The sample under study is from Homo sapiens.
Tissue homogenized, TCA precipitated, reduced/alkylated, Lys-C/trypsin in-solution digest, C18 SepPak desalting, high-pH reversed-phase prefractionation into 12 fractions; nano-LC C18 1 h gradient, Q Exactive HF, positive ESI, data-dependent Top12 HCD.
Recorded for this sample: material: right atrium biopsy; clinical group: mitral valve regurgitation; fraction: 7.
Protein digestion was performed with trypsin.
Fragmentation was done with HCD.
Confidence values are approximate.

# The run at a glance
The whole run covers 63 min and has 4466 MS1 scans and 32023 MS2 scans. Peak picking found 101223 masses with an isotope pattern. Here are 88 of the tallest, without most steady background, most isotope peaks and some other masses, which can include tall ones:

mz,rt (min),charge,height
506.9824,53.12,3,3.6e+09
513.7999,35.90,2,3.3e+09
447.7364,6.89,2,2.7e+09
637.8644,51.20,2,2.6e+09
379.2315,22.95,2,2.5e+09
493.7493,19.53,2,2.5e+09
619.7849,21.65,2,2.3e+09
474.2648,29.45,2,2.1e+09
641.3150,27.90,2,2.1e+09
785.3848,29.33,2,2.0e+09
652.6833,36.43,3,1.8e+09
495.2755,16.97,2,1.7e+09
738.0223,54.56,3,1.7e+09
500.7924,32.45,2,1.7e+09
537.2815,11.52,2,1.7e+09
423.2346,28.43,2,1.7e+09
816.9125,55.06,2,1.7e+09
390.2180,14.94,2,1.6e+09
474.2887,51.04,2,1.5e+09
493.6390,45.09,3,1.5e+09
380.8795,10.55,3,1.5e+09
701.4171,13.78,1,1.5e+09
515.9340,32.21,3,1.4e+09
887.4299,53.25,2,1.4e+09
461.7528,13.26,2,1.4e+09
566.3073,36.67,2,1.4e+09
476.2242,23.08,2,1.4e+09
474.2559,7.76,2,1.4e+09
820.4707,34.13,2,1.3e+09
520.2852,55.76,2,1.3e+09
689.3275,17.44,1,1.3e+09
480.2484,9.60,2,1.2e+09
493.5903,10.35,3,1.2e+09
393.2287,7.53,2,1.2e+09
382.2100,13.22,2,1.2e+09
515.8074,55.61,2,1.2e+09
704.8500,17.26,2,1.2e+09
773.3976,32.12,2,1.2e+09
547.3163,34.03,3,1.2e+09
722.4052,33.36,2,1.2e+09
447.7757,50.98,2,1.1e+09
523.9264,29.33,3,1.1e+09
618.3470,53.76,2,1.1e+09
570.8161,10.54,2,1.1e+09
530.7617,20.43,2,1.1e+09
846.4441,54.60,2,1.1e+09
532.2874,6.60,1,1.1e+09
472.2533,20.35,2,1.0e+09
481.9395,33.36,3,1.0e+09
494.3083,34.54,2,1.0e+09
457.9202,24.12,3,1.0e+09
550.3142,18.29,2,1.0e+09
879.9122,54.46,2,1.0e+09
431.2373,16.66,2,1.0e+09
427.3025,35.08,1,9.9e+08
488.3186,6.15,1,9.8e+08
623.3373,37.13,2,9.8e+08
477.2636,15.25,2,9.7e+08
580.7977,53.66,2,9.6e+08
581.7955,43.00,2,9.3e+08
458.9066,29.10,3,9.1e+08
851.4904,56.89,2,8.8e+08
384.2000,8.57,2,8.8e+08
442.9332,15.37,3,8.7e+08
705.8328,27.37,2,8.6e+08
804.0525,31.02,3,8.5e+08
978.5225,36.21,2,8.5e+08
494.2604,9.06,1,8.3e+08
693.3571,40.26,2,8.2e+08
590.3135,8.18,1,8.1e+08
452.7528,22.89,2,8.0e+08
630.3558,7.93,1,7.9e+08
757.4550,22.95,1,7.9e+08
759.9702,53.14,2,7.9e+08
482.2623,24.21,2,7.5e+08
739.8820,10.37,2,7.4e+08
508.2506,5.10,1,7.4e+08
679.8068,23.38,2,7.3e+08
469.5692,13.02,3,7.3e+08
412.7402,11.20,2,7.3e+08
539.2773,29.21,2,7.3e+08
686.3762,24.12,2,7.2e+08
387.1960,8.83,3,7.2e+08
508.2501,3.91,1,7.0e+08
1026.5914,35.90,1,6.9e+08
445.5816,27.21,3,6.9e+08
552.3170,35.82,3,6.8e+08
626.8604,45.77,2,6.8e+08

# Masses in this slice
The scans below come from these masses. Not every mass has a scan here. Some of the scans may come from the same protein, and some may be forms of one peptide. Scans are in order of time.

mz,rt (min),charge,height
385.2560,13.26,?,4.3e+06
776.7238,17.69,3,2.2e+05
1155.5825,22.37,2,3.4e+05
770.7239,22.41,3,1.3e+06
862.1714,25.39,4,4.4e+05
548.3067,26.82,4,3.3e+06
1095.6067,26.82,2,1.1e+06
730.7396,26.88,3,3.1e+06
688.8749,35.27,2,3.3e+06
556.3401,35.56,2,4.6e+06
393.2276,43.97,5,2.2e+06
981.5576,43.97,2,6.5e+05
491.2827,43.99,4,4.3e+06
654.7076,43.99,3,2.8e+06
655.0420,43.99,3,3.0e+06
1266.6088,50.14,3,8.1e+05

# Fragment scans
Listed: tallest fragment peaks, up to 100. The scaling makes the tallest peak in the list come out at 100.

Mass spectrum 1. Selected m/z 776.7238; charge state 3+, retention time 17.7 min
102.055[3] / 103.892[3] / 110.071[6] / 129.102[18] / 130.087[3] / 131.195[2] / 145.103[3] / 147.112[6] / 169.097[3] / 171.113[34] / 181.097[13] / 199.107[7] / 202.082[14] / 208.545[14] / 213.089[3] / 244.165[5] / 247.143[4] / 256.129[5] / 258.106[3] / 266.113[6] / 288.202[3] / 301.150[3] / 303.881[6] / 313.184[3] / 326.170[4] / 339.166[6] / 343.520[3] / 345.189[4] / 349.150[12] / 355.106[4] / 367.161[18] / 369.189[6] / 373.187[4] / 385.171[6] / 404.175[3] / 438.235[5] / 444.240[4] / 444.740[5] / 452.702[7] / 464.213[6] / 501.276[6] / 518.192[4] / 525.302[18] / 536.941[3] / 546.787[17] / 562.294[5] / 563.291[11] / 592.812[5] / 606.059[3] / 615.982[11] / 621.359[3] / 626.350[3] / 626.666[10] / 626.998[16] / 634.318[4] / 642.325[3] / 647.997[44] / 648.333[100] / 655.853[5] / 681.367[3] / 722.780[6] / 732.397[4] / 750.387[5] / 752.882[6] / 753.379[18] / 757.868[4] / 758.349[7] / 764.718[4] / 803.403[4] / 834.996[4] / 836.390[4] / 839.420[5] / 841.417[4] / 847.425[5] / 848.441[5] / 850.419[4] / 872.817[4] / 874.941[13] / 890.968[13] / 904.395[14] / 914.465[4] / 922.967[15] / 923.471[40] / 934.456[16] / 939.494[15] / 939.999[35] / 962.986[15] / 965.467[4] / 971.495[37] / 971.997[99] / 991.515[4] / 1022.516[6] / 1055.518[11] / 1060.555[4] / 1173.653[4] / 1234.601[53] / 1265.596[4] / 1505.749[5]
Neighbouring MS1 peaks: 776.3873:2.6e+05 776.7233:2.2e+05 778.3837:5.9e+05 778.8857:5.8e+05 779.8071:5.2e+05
Peak assignments:
  102.06 a1
  110.07 imm(H)
  129.10 y1-18
  130.09 y1-17
  147.11 y1
  244.17 y2
  256.13 a3
  266.11 b3-18
  313.18 y3-18
  367.16 b4-18
  385.17 b4
  438.24 int. PPAAT
  464.21 b5-18
  525.30 y5
  626.35 y6
  752.88 y15^2+
  753.38 y15^2+ isotope
  803.40 y16^2+
  890.97 y19-64^2+
  922.97 y19^2+
  923.47 y9-18
  939.49 y20-64^2+
  940.00 y20-64^2+ isotope
  962.99 y20-17^2+
  971.50 y20^2+
  972.00 y20^2+ isotope
  991.52 y11-64
  1055.52 y11
Proposed peptide: EGPTPPAATPSHKGGPAM(ox)TPPSPK at M+2 - probable

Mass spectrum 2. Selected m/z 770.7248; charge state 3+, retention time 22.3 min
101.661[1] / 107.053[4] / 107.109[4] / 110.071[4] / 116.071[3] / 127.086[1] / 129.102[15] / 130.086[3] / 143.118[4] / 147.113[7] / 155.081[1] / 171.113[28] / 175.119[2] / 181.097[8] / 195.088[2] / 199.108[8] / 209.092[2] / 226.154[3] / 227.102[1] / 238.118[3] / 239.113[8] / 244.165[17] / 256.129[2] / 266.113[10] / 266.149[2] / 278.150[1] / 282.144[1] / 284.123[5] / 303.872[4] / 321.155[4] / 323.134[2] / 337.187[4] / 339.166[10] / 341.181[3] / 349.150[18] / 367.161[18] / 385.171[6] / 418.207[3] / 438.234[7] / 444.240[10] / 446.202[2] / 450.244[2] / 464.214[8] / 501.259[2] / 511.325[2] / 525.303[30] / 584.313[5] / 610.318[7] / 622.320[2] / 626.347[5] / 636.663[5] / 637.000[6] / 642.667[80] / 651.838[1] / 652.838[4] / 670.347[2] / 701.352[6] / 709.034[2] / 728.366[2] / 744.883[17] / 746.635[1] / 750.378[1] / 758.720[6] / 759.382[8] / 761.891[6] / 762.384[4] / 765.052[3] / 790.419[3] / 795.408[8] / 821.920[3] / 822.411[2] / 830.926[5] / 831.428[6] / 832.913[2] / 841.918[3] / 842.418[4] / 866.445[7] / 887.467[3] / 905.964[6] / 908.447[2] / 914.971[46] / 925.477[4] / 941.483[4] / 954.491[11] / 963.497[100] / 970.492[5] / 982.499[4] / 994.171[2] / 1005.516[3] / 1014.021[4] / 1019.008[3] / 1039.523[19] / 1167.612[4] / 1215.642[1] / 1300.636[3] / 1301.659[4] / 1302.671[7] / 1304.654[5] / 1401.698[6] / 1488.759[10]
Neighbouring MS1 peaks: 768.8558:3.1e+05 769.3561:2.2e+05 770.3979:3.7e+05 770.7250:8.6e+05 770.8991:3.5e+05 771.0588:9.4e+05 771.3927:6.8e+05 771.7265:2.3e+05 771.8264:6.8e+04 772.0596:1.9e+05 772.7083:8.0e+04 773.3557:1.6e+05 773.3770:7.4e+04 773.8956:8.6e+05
Peak assignments:
  110.07 imm(H)
  127.09 int. GP-28
  129.10 y1-18
  130.09 y1-17
  147.11 y1
  155.08 int. GP
  171.11 int. PT-28
  181.10 int. PT-18
  199.11 int. PT
  226.15 y2-18
  244.17 y2
  256.13 a3
  266.11 b3-18
  266.15 int. PPA
  282.14 int. PPS
  284.12 b3
  337.19 int. PPAA
  341.18 int. PAAT
  367.16 b4-18
  385.17 b4
  438.23 int. PPAAT
  450.24 int. PSHK
  464.21 b5-18
  525.30 y5
  584.31 y12^2+
  626.35 y6
  652.84 y13^2+
  744.88 y15^2+
  765.05 precursor-17^3+
  795.41 y16^2+
  821.92 y17-18^2+
  830.93 y17^2+
  831.43 y17^2+ isotope
  866.45 y18^2+
  905.96 y19-18^2+
  908.45 y9-17
  914.97 y19^2+
  925.48 y9
  954.49 y20-18^2+
  963.50 y20^2+
  982.50 y10
  1005.52 y21-17^2+
  1014.02 y21^2+
  1039.52 y11
  1167.61 y12
  1488.76 y15
Proposed peptide: EGPTPPAATPSHKGGPAMTPPSPK - secure

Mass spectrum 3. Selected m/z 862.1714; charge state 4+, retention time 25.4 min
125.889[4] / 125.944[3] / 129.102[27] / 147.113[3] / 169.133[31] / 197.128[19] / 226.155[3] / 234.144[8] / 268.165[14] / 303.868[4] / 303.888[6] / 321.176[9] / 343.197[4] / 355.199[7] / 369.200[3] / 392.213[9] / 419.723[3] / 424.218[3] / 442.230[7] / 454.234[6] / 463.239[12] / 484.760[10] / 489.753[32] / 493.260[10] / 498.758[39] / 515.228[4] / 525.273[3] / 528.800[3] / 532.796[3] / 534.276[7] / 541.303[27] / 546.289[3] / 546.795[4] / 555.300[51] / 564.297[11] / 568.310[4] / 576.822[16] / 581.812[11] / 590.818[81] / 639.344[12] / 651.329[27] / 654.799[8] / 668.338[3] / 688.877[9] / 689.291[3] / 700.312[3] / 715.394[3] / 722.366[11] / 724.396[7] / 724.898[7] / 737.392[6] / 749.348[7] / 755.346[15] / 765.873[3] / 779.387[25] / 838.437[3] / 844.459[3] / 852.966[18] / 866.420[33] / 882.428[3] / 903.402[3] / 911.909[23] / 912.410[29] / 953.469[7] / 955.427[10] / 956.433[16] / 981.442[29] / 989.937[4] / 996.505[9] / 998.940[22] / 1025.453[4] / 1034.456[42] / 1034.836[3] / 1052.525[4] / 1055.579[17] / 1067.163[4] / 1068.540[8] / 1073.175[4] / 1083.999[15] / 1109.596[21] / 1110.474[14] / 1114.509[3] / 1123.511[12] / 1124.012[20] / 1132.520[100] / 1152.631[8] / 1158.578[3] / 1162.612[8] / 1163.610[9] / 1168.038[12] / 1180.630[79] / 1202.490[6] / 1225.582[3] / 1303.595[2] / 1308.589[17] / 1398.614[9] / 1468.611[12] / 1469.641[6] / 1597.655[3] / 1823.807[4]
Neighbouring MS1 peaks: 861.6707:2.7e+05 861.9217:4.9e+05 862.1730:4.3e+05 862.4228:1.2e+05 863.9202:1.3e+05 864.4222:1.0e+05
Peak assignments:
  129.10 y1-18
  147.11 y1
  169.13 int. PV-28
  197.13 int. PV
  226.16 int. PK
  234.14 y2
  268.17 int. APV
  321.18 y3
  343.20 b3
  355.20 int. PKE
  369.20 b7^2+
  392.21 y4
  419.72 b8^2+
  442.23 int. SPKE
  454.23 b9-18^2+
  463.24 b9^2+
  489.75 b10-18^2+
  493.26 y5
  498.76 b10^2+
  515.23 int. PKEC(cam)
  546.29 y6-18
  555.30 b11^2+
  564.30 y6
  581.81 b12-18^2+
  590.82 b12^2+
  639.34 b13^2+
  651.33 y7
  654.80 y14^2+
  688.88 b14^2+
  715.39 b15-18^2+
  722.37 y8
  724.40 b15^2+
  724.90 b15^2+ isotope
  737.39 b7
  755.35 y23^3+
  779.39 y9
  838.44 b8
  866.42 y10
  903.40 y18-17^2+
  911.91 y18^2+
  912.41 y18^2+ isotope
  955.43 y19^2+
  981.44 y11
  989.94 y20-18^2+
  996.51 b10
  998.94 y20^2+
  1025.45 y21-18^2+
  1034.46 y21^2+
  1068.54 b21^2+
  1084.00 y22^2+
  1109.60 b11
  1123.51 y23-18^2+
  1124.01 y23-17^2+
  1132.52 y23^2+
  1152.63 a12
  1158.58 b23-18^2+
  1162.61 b12-18
  1163.61 b12-17
  1168.04 y24^2+
  1180.63 b12
  1308.59 y14
  1468.61 y15
  1597.66 y16
Proposed peptide: KVDGISHTSALAPVASSPKEC(cam)PTEDSGASATASSK at M+2 - secure

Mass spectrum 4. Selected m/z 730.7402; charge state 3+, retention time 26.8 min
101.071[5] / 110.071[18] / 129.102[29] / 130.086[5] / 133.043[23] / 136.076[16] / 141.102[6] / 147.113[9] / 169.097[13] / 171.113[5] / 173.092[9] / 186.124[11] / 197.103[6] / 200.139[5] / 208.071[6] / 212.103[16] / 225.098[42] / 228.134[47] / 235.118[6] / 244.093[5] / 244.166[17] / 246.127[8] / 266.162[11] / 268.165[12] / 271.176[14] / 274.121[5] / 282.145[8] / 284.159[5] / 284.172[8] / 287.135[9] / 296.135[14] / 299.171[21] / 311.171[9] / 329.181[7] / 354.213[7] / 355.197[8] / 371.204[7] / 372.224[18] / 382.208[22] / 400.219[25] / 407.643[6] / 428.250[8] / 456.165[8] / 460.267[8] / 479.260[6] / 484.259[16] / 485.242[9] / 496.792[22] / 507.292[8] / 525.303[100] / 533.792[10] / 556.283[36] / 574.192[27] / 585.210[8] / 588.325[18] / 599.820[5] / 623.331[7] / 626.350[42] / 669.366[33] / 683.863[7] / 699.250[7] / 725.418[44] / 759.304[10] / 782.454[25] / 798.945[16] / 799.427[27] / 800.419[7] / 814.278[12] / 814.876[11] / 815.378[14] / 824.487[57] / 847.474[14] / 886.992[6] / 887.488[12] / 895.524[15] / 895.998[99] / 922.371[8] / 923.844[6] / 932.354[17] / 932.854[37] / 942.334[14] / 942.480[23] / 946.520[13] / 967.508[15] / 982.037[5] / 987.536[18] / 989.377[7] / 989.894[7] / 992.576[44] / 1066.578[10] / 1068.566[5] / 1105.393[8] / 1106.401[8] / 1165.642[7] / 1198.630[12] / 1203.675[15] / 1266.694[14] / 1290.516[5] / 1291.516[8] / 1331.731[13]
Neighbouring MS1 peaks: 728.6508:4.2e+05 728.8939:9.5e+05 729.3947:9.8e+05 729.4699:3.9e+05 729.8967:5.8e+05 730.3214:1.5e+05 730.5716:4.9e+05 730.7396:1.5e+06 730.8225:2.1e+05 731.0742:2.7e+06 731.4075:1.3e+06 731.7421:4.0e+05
Peak assignments:
  110.07 imm(H)
  129.10 y1-18
  130.09 y1-17
  141.10 int. AP-28
  147.11 y1
  169.10 int. AP
  171.11 int. GL
  173.09 int. AT
  186.12 int. KG
  200.14 a3
  212.10 int. PN
  228.13 b3
  235.12 int. PH
  244.17 y2
  266.16 int. HK
  268.17 int. PAV
  271.18 a4
  282.15 int. PPS
  299.17 b4
  354.21 int. KGAP
  372.22 a5
  382.21 b5-18
  400.22 b5
  428.25 y4
  460.27 int. PPHK
  479.26 b6-18
  496.79 y10^2+
  507.29 y5-18
  525.30 y5
  533.79 b12-18^2+
  588.33 int. PPHKGA
  599.82 b13^2+
  626.35 y6
  683.86 b15^2+
  725.42 y7
  798.95 y16^2+
  824.49 y8
  847.47 y17^2+
  886.99 y18-18^2+
  887.49 y18-17^2+
  895.52 y9
  896.00 y18^2+
  946.52 y19^2+
  982.04 y20^2+
  987.54 b11
  992.58 y10
  1066.58 b12-18
  1198.63 b13
  1203.68 y12
  1331.73 y14
Proposed peptide: GGLATPPHKGAPNPAVVTPPSPK - secure

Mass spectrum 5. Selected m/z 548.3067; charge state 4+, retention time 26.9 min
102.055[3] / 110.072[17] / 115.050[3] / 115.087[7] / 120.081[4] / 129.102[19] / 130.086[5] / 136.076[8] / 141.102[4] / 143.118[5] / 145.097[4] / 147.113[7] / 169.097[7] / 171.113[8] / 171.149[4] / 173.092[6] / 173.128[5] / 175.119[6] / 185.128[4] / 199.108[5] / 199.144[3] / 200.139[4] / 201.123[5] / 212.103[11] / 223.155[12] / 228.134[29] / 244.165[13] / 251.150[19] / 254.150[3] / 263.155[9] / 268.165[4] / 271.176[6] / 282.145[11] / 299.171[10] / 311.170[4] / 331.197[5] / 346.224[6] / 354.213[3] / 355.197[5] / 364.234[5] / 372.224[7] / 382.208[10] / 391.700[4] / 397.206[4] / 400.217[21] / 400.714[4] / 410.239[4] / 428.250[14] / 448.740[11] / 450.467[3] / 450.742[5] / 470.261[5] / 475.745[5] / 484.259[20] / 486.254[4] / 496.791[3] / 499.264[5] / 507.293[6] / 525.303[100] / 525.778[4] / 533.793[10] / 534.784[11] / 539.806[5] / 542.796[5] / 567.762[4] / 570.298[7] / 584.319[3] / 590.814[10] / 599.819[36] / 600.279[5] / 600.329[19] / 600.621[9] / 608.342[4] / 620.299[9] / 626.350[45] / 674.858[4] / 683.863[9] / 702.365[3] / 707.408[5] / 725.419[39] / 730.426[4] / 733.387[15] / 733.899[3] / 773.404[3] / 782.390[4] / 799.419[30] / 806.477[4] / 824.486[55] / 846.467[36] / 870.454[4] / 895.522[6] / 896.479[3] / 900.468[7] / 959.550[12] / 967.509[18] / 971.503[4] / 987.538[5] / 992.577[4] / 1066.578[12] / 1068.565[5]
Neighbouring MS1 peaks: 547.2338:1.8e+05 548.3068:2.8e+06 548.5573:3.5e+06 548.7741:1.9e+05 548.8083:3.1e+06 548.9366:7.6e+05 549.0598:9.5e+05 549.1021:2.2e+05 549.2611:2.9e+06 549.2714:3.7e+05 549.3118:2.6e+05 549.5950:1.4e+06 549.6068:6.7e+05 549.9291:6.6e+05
Same neutral mass as scan 4, at another charge and at about the same time. Recurring here: scan 4's y4, y5, y6, y7, y8, y9, y10 and y10^2+.
Peak assignments:
  110.07 imm(H)
  115.05 b2
  129.10 y1-18
  130.09 y1-17
  141.10 int. AP-28
  143.12 int. GL-28
  145.10 int. AT-28
  147.11 y1
  169.10 int. AP
  171.11 int. GL
  171.15 int. VV-28
  173.09 int. AT
  173.13 int. VT-28
  185.13 int. LA
  199.11 int. TP
  199.14 int. VV
  200.14 a3
  201.12 int. VT
  212.10 int. PN
  228.13 b3
  244.17 y2
  254.15 y5-18^2+
  263.16 y5^2+
  268.17 int. PAV
  271.18 a4
  282.15 int. PPS
  299.17 b4
  331.20 y3
  354.21 int. KGAP
  372.22 a5
  382.21 b5-18
  400.22 b5
  410.24 y4-18
  428.25 y4
  496.79 y10^2+
  507.29 y5-18
  525.30 y5
  533.79 b12-18^2+
  542.80 b12^2+
  590.81 b13-18^2+
  599.82 b13^2+
  608.34 y6-18
  626.35 y6
  674.86 b15-18^2+
  683.86 b15^2+
  707.41 y7-18
  725.42 y7
  806.48 y8-18
  824.49 y8
  895.52 y9
  987.54 b11
  992.58 y10
  1066.58 b12-18
Proposed peptide: GGLATPPHKGAPNPAVVTPPSPK - secure
Probably co-isolated: HLLIGVSSDR (2+, m/z 548.81): y1 175.12, b2 251.15, b3 364.23, y6 620.30, y7 733.39, y8 846.47, y9 959.55

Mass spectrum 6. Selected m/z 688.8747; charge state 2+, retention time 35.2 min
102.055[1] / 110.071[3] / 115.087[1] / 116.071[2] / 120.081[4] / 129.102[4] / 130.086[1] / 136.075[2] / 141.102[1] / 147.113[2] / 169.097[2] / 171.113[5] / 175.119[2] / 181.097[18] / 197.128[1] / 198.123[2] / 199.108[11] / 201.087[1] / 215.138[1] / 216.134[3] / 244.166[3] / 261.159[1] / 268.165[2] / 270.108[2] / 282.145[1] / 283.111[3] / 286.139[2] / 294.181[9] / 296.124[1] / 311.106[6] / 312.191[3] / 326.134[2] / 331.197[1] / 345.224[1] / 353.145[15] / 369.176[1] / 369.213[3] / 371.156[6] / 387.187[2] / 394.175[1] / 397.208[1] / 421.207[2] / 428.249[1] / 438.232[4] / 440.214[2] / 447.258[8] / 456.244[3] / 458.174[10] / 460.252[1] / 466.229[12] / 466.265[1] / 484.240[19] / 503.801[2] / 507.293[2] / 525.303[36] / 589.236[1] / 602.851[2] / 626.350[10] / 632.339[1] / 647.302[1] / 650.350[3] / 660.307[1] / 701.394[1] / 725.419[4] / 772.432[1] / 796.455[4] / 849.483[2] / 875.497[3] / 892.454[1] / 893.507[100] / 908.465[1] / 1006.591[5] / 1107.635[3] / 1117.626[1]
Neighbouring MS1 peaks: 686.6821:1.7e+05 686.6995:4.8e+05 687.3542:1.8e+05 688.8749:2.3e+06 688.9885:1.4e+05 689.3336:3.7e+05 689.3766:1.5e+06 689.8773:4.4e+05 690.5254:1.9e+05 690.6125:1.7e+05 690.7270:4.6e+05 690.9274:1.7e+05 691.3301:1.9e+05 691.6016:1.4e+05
Peak assignments:
  129.10 y1-18
  130.09 y1-17
  141.10 int. PA-28
  147.11 y1
  169.10 int. PA
  171.11 int. AV
  181.10 int. PT-18
  197.13 int. TL-18
  199.11 int. PT
  215.14 int. TL
  244.17 y2
  268.17 int. PAV
  270.11 b3
  282.15 int. PPS
  294.18 int. PTL-18
  312.19 int. PTL
  331.20 y3
  353.15 b4-18
  369.21 int. PAVT
  371.16 b4
  428.25 y4
  447.26 y9^2+
  456.24 a5
  466.23 b5-18
  466.27 int. PAVTP
  484.24 b5
  503.80 y10^2+
  507.29 y5-18
  525.30 y5
  602.85 y12^2+
  626.35 y6
  725.42 y7
  796.46 y8
  875.50 y9-18
  893.51 y9
  1006.59 y10
  1107.64 y11
Proposed peptide: GDPTLPAVTPPSPK - secure

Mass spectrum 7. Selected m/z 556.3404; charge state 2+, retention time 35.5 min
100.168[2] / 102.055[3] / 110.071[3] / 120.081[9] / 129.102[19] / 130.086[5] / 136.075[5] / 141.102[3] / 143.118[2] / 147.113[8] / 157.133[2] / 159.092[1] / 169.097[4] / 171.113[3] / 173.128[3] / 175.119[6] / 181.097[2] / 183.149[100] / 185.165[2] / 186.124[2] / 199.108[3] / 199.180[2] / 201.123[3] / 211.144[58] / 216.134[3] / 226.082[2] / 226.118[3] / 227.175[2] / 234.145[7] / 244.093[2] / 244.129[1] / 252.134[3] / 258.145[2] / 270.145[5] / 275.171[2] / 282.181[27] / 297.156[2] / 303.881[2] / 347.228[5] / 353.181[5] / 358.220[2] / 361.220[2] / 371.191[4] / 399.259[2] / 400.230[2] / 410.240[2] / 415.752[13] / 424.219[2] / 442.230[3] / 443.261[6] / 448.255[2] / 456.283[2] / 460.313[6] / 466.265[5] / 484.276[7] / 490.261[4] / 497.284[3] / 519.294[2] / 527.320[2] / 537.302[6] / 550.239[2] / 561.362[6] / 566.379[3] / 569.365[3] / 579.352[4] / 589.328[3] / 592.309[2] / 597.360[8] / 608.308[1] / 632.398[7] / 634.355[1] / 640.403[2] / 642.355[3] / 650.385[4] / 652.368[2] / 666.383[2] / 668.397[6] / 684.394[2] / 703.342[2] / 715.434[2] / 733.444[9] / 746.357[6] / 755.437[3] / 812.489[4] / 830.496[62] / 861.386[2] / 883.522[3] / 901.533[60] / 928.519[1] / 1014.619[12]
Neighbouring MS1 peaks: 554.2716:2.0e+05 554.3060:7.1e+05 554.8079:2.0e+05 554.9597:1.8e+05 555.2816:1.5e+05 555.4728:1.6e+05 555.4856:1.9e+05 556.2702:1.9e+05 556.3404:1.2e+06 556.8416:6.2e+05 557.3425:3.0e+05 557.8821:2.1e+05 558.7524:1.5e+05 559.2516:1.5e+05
Peak assignments:
  129.10 y1-18
  130.09 y1-17
  141.10 int. AP-28
  147.11 y1
  169.10 int. AP
  171.11 int. PT-28
  173.13 int. LS-28
  181.10 int. PT-18
  183.15 a2
  199.11 int. PT
  199.18 int. LL-28
  201.12 int. LS
  211.14 b2
  216.13 y2-18
  227.18 int. LL
  234.15 y2
  252.13 int. APT-18
  270.15 int. APT
  282.18 b3
  347.23 y3
  358.22 y7-18^2+
  361.22 b4-18
  371.19 int. PTAT
  399.26 int. ATLL
  415.75 y8^2+
  460.31 y4
  484.28 int. PTATL
  561.36 y5
  597.36 int. PTATLL
  632.40 y6
  634.36 b7-18
  652.37 b7
  715.43 y7-18
  733.44 y7
  812.49 y8-18
  830.50 y8
  883.52 y9-18
  901.53 y9
  1014.62 y10
Proposed peptide: PIAPTATLLSK - secure

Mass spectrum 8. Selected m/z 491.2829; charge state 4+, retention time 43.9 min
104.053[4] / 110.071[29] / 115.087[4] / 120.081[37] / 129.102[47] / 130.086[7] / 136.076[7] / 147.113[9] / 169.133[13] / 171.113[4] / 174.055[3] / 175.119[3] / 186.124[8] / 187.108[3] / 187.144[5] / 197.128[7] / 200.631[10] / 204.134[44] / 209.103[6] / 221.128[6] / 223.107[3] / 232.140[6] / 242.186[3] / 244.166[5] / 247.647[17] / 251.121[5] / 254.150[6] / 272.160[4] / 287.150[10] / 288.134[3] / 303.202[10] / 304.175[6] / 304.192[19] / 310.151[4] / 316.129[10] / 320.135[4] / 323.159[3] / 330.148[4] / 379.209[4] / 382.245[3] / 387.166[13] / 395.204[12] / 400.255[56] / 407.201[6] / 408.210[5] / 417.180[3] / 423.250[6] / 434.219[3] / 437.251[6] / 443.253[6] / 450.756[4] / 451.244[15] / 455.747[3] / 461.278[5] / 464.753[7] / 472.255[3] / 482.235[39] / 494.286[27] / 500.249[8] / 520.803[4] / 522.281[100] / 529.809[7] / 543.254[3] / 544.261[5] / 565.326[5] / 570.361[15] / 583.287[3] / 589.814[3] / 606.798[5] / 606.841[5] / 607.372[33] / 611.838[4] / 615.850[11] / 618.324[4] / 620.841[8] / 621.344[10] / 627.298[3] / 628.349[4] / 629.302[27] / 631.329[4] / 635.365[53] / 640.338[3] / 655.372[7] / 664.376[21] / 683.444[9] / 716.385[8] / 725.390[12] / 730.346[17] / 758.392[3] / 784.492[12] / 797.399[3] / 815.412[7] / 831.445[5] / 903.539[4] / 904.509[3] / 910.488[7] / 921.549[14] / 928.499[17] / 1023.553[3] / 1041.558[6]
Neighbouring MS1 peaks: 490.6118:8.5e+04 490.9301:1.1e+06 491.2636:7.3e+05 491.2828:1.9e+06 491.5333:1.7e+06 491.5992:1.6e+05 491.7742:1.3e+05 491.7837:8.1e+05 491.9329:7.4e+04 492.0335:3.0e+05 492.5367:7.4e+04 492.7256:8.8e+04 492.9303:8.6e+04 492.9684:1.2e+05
Peak assignments:
  110.07 imm(H)
  120.08 imm(F)
  129.10 y1-18
  130.09 y1-17
  147.11 y1
  169.13 int. PV-28
  171.11 int. LG
  186.12 y2-18
  187.11 y2-17
  197.13 int. PV
  200.63 y4^2+
  204.13 y2
  209.10 int. AH
  254.15 int. PVG
  272.16 int. TLG
  287.15 b2-17
  303.20 y3
  304.18 b2
  310.15 int. TAH
  382.25 y4-18
  400.26 y4
  407.20 int. PTAH
  423.25 a3
  434.22 b3-17
  443.25 y13^3+
  451.24 b3
  461.28 y9^2+
  494.29 a4
  520.80 y10-18^2+
  522.28 b4
  529.81 y10^2+
  544.26 int. PTAHH
  565.33 y11^2+
  570.36 y6
  589.81 b10^2+
  606.84 y12-18^2+
  607.37 a5
  615.85 y12^2+
  631.33 b11-18^2+
  635.37 b5
  640.34 b11^2+
  655.37 y13-18^2+
  664.38 y13^2+
  683.44 y7
  716.39 b13-18^2+
  725.39 b13^2+
  784.49 y8
  903.54 y9-18
  904.51 b8
  921.55 y9
  1023.55 b9-18
  1041.56 b9
Proposed peptide: FRFALPTAHHTLGLPVGK - secure

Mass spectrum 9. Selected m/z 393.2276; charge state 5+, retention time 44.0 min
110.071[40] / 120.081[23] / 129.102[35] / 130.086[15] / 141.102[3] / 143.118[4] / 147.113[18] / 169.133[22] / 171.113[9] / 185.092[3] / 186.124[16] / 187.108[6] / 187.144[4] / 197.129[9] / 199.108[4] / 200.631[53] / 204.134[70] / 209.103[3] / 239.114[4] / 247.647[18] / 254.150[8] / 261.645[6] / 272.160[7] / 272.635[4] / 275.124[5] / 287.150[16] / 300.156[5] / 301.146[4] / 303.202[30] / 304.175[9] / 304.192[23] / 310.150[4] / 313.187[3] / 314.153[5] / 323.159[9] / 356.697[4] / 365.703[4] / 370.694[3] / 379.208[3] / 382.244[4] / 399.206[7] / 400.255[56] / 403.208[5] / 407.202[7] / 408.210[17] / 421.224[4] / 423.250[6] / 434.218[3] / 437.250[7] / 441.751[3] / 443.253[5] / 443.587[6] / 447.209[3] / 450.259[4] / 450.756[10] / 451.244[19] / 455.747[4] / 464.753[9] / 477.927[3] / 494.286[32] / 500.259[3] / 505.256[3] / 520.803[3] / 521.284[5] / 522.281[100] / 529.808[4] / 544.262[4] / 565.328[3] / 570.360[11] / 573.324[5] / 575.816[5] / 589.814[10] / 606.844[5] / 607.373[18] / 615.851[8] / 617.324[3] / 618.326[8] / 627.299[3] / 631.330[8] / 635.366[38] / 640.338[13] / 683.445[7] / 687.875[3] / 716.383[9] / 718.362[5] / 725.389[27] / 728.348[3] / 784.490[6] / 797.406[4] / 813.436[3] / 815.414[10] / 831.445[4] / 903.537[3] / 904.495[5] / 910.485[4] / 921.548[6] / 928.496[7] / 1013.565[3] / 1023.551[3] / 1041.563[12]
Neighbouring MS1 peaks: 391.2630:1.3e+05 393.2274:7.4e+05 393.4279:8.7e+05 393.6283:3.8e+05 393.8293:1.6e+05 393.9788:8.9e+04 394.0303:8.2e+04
Same neutral mass as scan 8, in a different charge state and at about the same time. The peaks in common include scan 8's y6, y7, y8, y9, y10^2+, y11^2+, y12^2+ and y13^3+.
Peak assignments:
  110.07 imm(H)
  120.08 imm(F)
  129.10 y1-18
  130.09 y1-17
  143.12 int. LG-28
  147.11 y1
  169.13 int. PV-28
  171.11 int. LG
  186.12 y2-18
  187.11 y2-17
  197.13 int. PV
  199.11 int. PT
  200.63 y4^2+
  204.13 y2
  209.10 int. AH
  239.11 int. HT
  254.15 int. PVG
  261.65 b4^2+
  272.16 int. TLG
  275.12 int. HH
  287.15 b2-17
  303.20 y3
  304.18 b2
  310.15 int. TAH
  382.24 y4-18
  400.26 y4
  407.20 int. PTAH
  423.25 a3
  434.22 b3-17
  443.25 y13^3+
  443.59 y13^3+ isotope
  447.21 int. TAHH
  451.24 b3
  494.29 a4
  505.26 b4-17
  520.80 y10-18^2+
  521.28 b9^2+
  522.28 b4
  529.81 y10^2+
  544.26 int. PTAHH
  565.33 y11^2+
  570.36 y6
  589.81 b10^2+
  606.84 y12-18^2+
  607.37 a5
  615.85 y12^2+
  631.33 b11-18^2+
  635.37 b5
  640.34 b11^2+
  683.45 y7
  687.88 b12-18^2+
  716.38 b13-18^2+
  725.39 b13^2+
  784.49 y8
  903.54 y9-18
  904.50 b8
  921.55 y9
  1013.57 a9
  1023.55 b9-18
  1041.56 b9
Proposed peptide: FRFALPTAHHTLGLPVGK - secure

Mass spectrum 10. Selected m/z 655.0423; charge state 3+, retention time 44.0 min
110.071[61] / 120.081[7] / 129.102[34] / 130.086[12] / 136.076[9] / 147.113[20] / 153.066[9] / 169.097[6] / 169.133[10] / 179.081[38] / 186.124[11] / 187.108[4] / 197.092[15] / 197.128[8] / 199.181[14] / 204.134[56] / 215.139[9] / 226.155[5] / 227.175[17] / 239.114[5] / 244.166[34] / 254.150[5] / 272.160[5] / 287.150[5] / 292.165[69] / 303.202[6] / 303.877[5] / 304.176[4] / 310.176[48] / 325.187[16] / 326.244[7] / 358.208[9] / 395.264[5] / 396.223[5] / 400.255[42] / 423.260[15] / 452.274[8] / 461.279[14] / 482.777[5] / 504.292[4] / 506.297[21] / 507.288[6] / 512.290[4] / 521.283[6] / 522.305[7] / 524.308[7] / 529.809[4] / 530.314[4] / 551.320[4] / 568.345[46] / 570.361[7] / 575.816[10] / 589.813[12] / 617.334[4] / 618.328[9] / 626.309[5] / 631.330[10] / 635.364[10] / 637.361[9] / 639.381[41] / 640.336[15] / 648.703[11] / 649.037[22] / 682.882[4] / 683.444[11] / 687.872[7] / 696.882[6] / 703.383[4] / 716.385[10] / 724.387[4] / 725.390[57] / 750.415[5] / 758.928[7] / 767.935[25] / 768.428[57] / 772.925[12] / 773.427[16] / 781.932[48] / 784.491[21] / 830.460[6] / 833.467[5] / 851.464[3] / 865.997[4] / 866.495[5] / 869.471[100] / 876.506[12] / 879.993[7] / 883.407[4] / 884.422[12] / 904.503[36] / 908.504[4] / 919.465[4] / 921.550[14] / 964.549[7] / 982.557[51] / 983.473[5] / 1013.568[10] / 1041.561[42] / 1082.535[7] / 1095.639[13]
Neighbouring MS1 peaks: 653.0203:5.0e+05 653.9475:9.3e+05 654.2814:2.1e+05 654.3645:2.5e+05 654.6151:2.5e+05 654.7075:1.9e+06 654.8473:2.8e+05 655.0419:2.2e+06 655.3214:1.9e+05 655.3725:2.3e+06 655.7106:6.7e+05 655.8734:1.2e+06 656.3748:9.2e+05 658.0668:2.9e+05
Peak assignments:
  110.07 imm(H)
  120.08 imm(F)
  129.10 y1-18
  130.09 y1-17
  147.11 y1
  169.13 int. PV-28
  186.12 y2-18
  187.11 y2-17
  197.13 int. PV
  204.13 y2
  215.14 int. TL
  239.11 int. HT
  254.15 int. PVG
  272.16 int. TLG
  287.15 b2-17
  303.20 y3
  304.18 b2
  400.26 y4
  452.27 y9-18^2+
  461.28 y9^2+
  521.28 b9^2+
  529.81 y10^2+
  530.31 y10^2+ isotope
  570.36 y6
  589.81 b10^2+
  631.33 b11-18^2+
  635.36 b5
  640.34 b11^2+
  648.70 precursor-18^3+
  649.04 precursor-17^3+
  683.44 y7
  687.87 b12-18^2+
  696.88 b12^2+
  716.39 b13-18^2+
  725.39 b13^2+
  772.93 b14-18^2+
  773.43 b14-18^2+ isotope
  781.93 b14^2+
  784.49 y8
  830.46 b15^2+
  833.47 b7
  876.51 a8
  879.99 b16^2+
  904.50 b8
  908.50 b17^2+
  921.55 y9
  1013.57 a9
  1041.56 b9
Proposed peptide: FRFALPTAHHTLGLPVGK at M+1 - secure

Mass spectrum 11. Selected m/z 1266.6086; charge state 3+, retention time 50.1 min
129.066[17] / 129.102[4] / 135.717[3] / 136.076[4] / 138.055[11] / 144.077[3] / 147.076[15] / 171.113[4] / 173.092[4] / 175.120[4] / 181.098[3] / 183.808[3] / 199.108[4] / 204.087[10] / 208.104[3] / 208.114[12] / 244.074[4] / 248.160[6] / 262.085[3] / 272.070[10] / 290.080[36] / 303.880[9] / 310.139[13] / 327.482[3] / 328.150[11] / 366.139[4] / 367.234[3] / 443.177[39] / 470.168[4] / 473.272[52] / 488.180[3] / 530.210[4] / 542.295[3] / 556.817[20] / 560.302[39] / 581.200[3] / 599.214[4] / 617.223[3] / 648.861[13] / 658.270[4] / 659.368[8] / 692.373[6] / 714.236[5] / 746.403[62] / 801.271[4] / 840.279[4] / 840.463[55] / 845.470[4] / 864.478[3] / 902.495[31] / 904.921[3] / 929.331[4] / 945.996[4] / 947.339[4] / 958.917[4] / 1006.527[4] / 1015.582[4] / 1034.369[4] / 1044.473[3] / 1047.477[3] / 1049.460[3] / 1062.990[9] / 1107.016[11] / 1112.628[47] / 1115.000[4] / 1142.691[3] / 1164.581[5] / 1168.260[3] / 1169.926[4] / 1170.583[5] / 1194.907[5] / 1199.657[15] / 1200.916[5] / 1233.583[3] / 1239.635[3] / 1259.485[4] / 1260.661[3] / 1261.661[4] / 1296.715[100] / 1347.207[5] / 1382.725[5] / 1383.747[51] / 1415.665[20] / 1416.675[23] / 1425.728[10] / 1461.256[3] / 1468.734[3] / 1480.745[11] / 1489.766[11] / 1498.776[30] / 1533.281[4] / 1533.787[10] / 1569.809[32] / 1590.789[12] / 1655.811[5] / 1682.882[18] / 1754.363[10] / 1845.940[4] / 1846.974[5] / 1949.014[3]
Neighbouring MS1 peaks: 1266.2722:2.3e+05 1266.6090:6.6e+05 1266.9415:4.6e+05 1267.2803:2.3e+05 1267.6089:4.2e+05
Peak assignments:
  129.07 int. GA
  129.10 y1-18
  136.08 imm(Y)
  171.11 int. LG
  173.09 int. AT
  181.10 int. PT-18
  199.11 int. PT
  248.16 y2
  262.09 a2
  272.07 b2-18
  290.08 b2
  310.14 int. PTE-18
  328.15 int. PTE
  367.23 int. PLGV
  443.18 int. PTED
  470.17 b4-18
  473.27 y4
  488.18 b4
  530.21 int. PTEDS
  542.30 y5-18
  556.82 y11^2+
  560.30 y5
  599.21 b5-18
  617.22 b5
  648.86 y13^2+
  659.37 y6
  692.37 y14^2+
  714.24 b6-18
  746.40 y7
  801.27 b7-18
  845.47 y8
  902.50 y9
  929.33 b9-18
  947.34 b9
  1015.58 y10
  1034.37 b10
  1112.63 y11
  1199.66 y12
  1259.49 b13-18
  1260.66 y25^2+
  1296.72 y13
  1383.75 y14
  1425.73 y29^2+
  1461.26 y30^2+
  1489.77 y31^2+
  1498.78 y15
  1533.28 y32^2+
  1533.79 y32^2+ isotope
  1569.81 y16
  1590.79 y33^2+
  1682.88 y17
  1754.36 y36^2+
  1845.94 y18
Proposed peptide: EC(cam)PTEDSGASATASSKGTLTYLADSPSPLGVSVSPQTK at M+1 - secure

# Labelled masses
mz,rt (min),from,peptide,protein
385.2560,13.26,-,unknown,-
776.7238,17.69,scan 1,EGPTPPAATPSHKGGPAM(ox)TPPSPK at M+2,NACA
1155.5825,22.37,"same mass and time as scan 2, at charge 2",EGPTPPAATPSHKGGPAMTPPSPK,NACA
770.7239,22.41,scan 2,EGPTPPAATPSHKGGPAMTPPSPK,NACA
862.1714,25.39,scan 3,KVDGISHTSALAPVASSPKEC(cam)PTEDSGASATASSK at M+2,NACA
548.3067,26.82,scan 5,GGLATPPHKGAPNPAVVTPPSPK,NACA
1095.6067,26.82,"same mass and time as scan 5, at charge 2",GGLATPPHKGAPNPAVVTPPSPK,NACA
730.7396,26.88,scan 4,GGLATPPHKGAPNPAVVTPPSPK,NACA
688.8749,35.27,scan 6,GDPTLPAVTPPSPK,NACA
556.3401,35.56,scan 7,PIAPTATLLSK,NACA
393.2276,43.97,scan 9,FRFALPTAHHTLGLPVGK,CYB5R1
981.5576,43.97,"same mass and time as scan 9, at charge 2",FRFALPTAHHTLGLPVGK,CYB5R1
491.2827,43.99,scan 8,FRFALPTAHHTLGLPVGK,CYB5R1
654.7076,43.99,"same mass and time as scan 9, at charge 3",FRFALPTAHHTLGLPVGK,CYB5R1
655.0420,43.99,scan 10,FRFALPTAHHTLGLPVGK at M+1,CYB5R1
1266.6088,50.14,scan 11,EC(cam)PTEDSGASATASSKGTLTYLADSPSPLGVSVSPQTK at M+1,NACA

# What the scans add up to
- Scans 1, 2, 3, 4, 5, 6, 7 and 11: 6 peptides of Nascent polypeptide-associated complex subunit alpha, muscle-specific form (NACA, E9PAV3). These scans cover residues 750-806, 1276-1298, 1367-1390, 1463-1476 and 1526-1536 of its 2078 residues.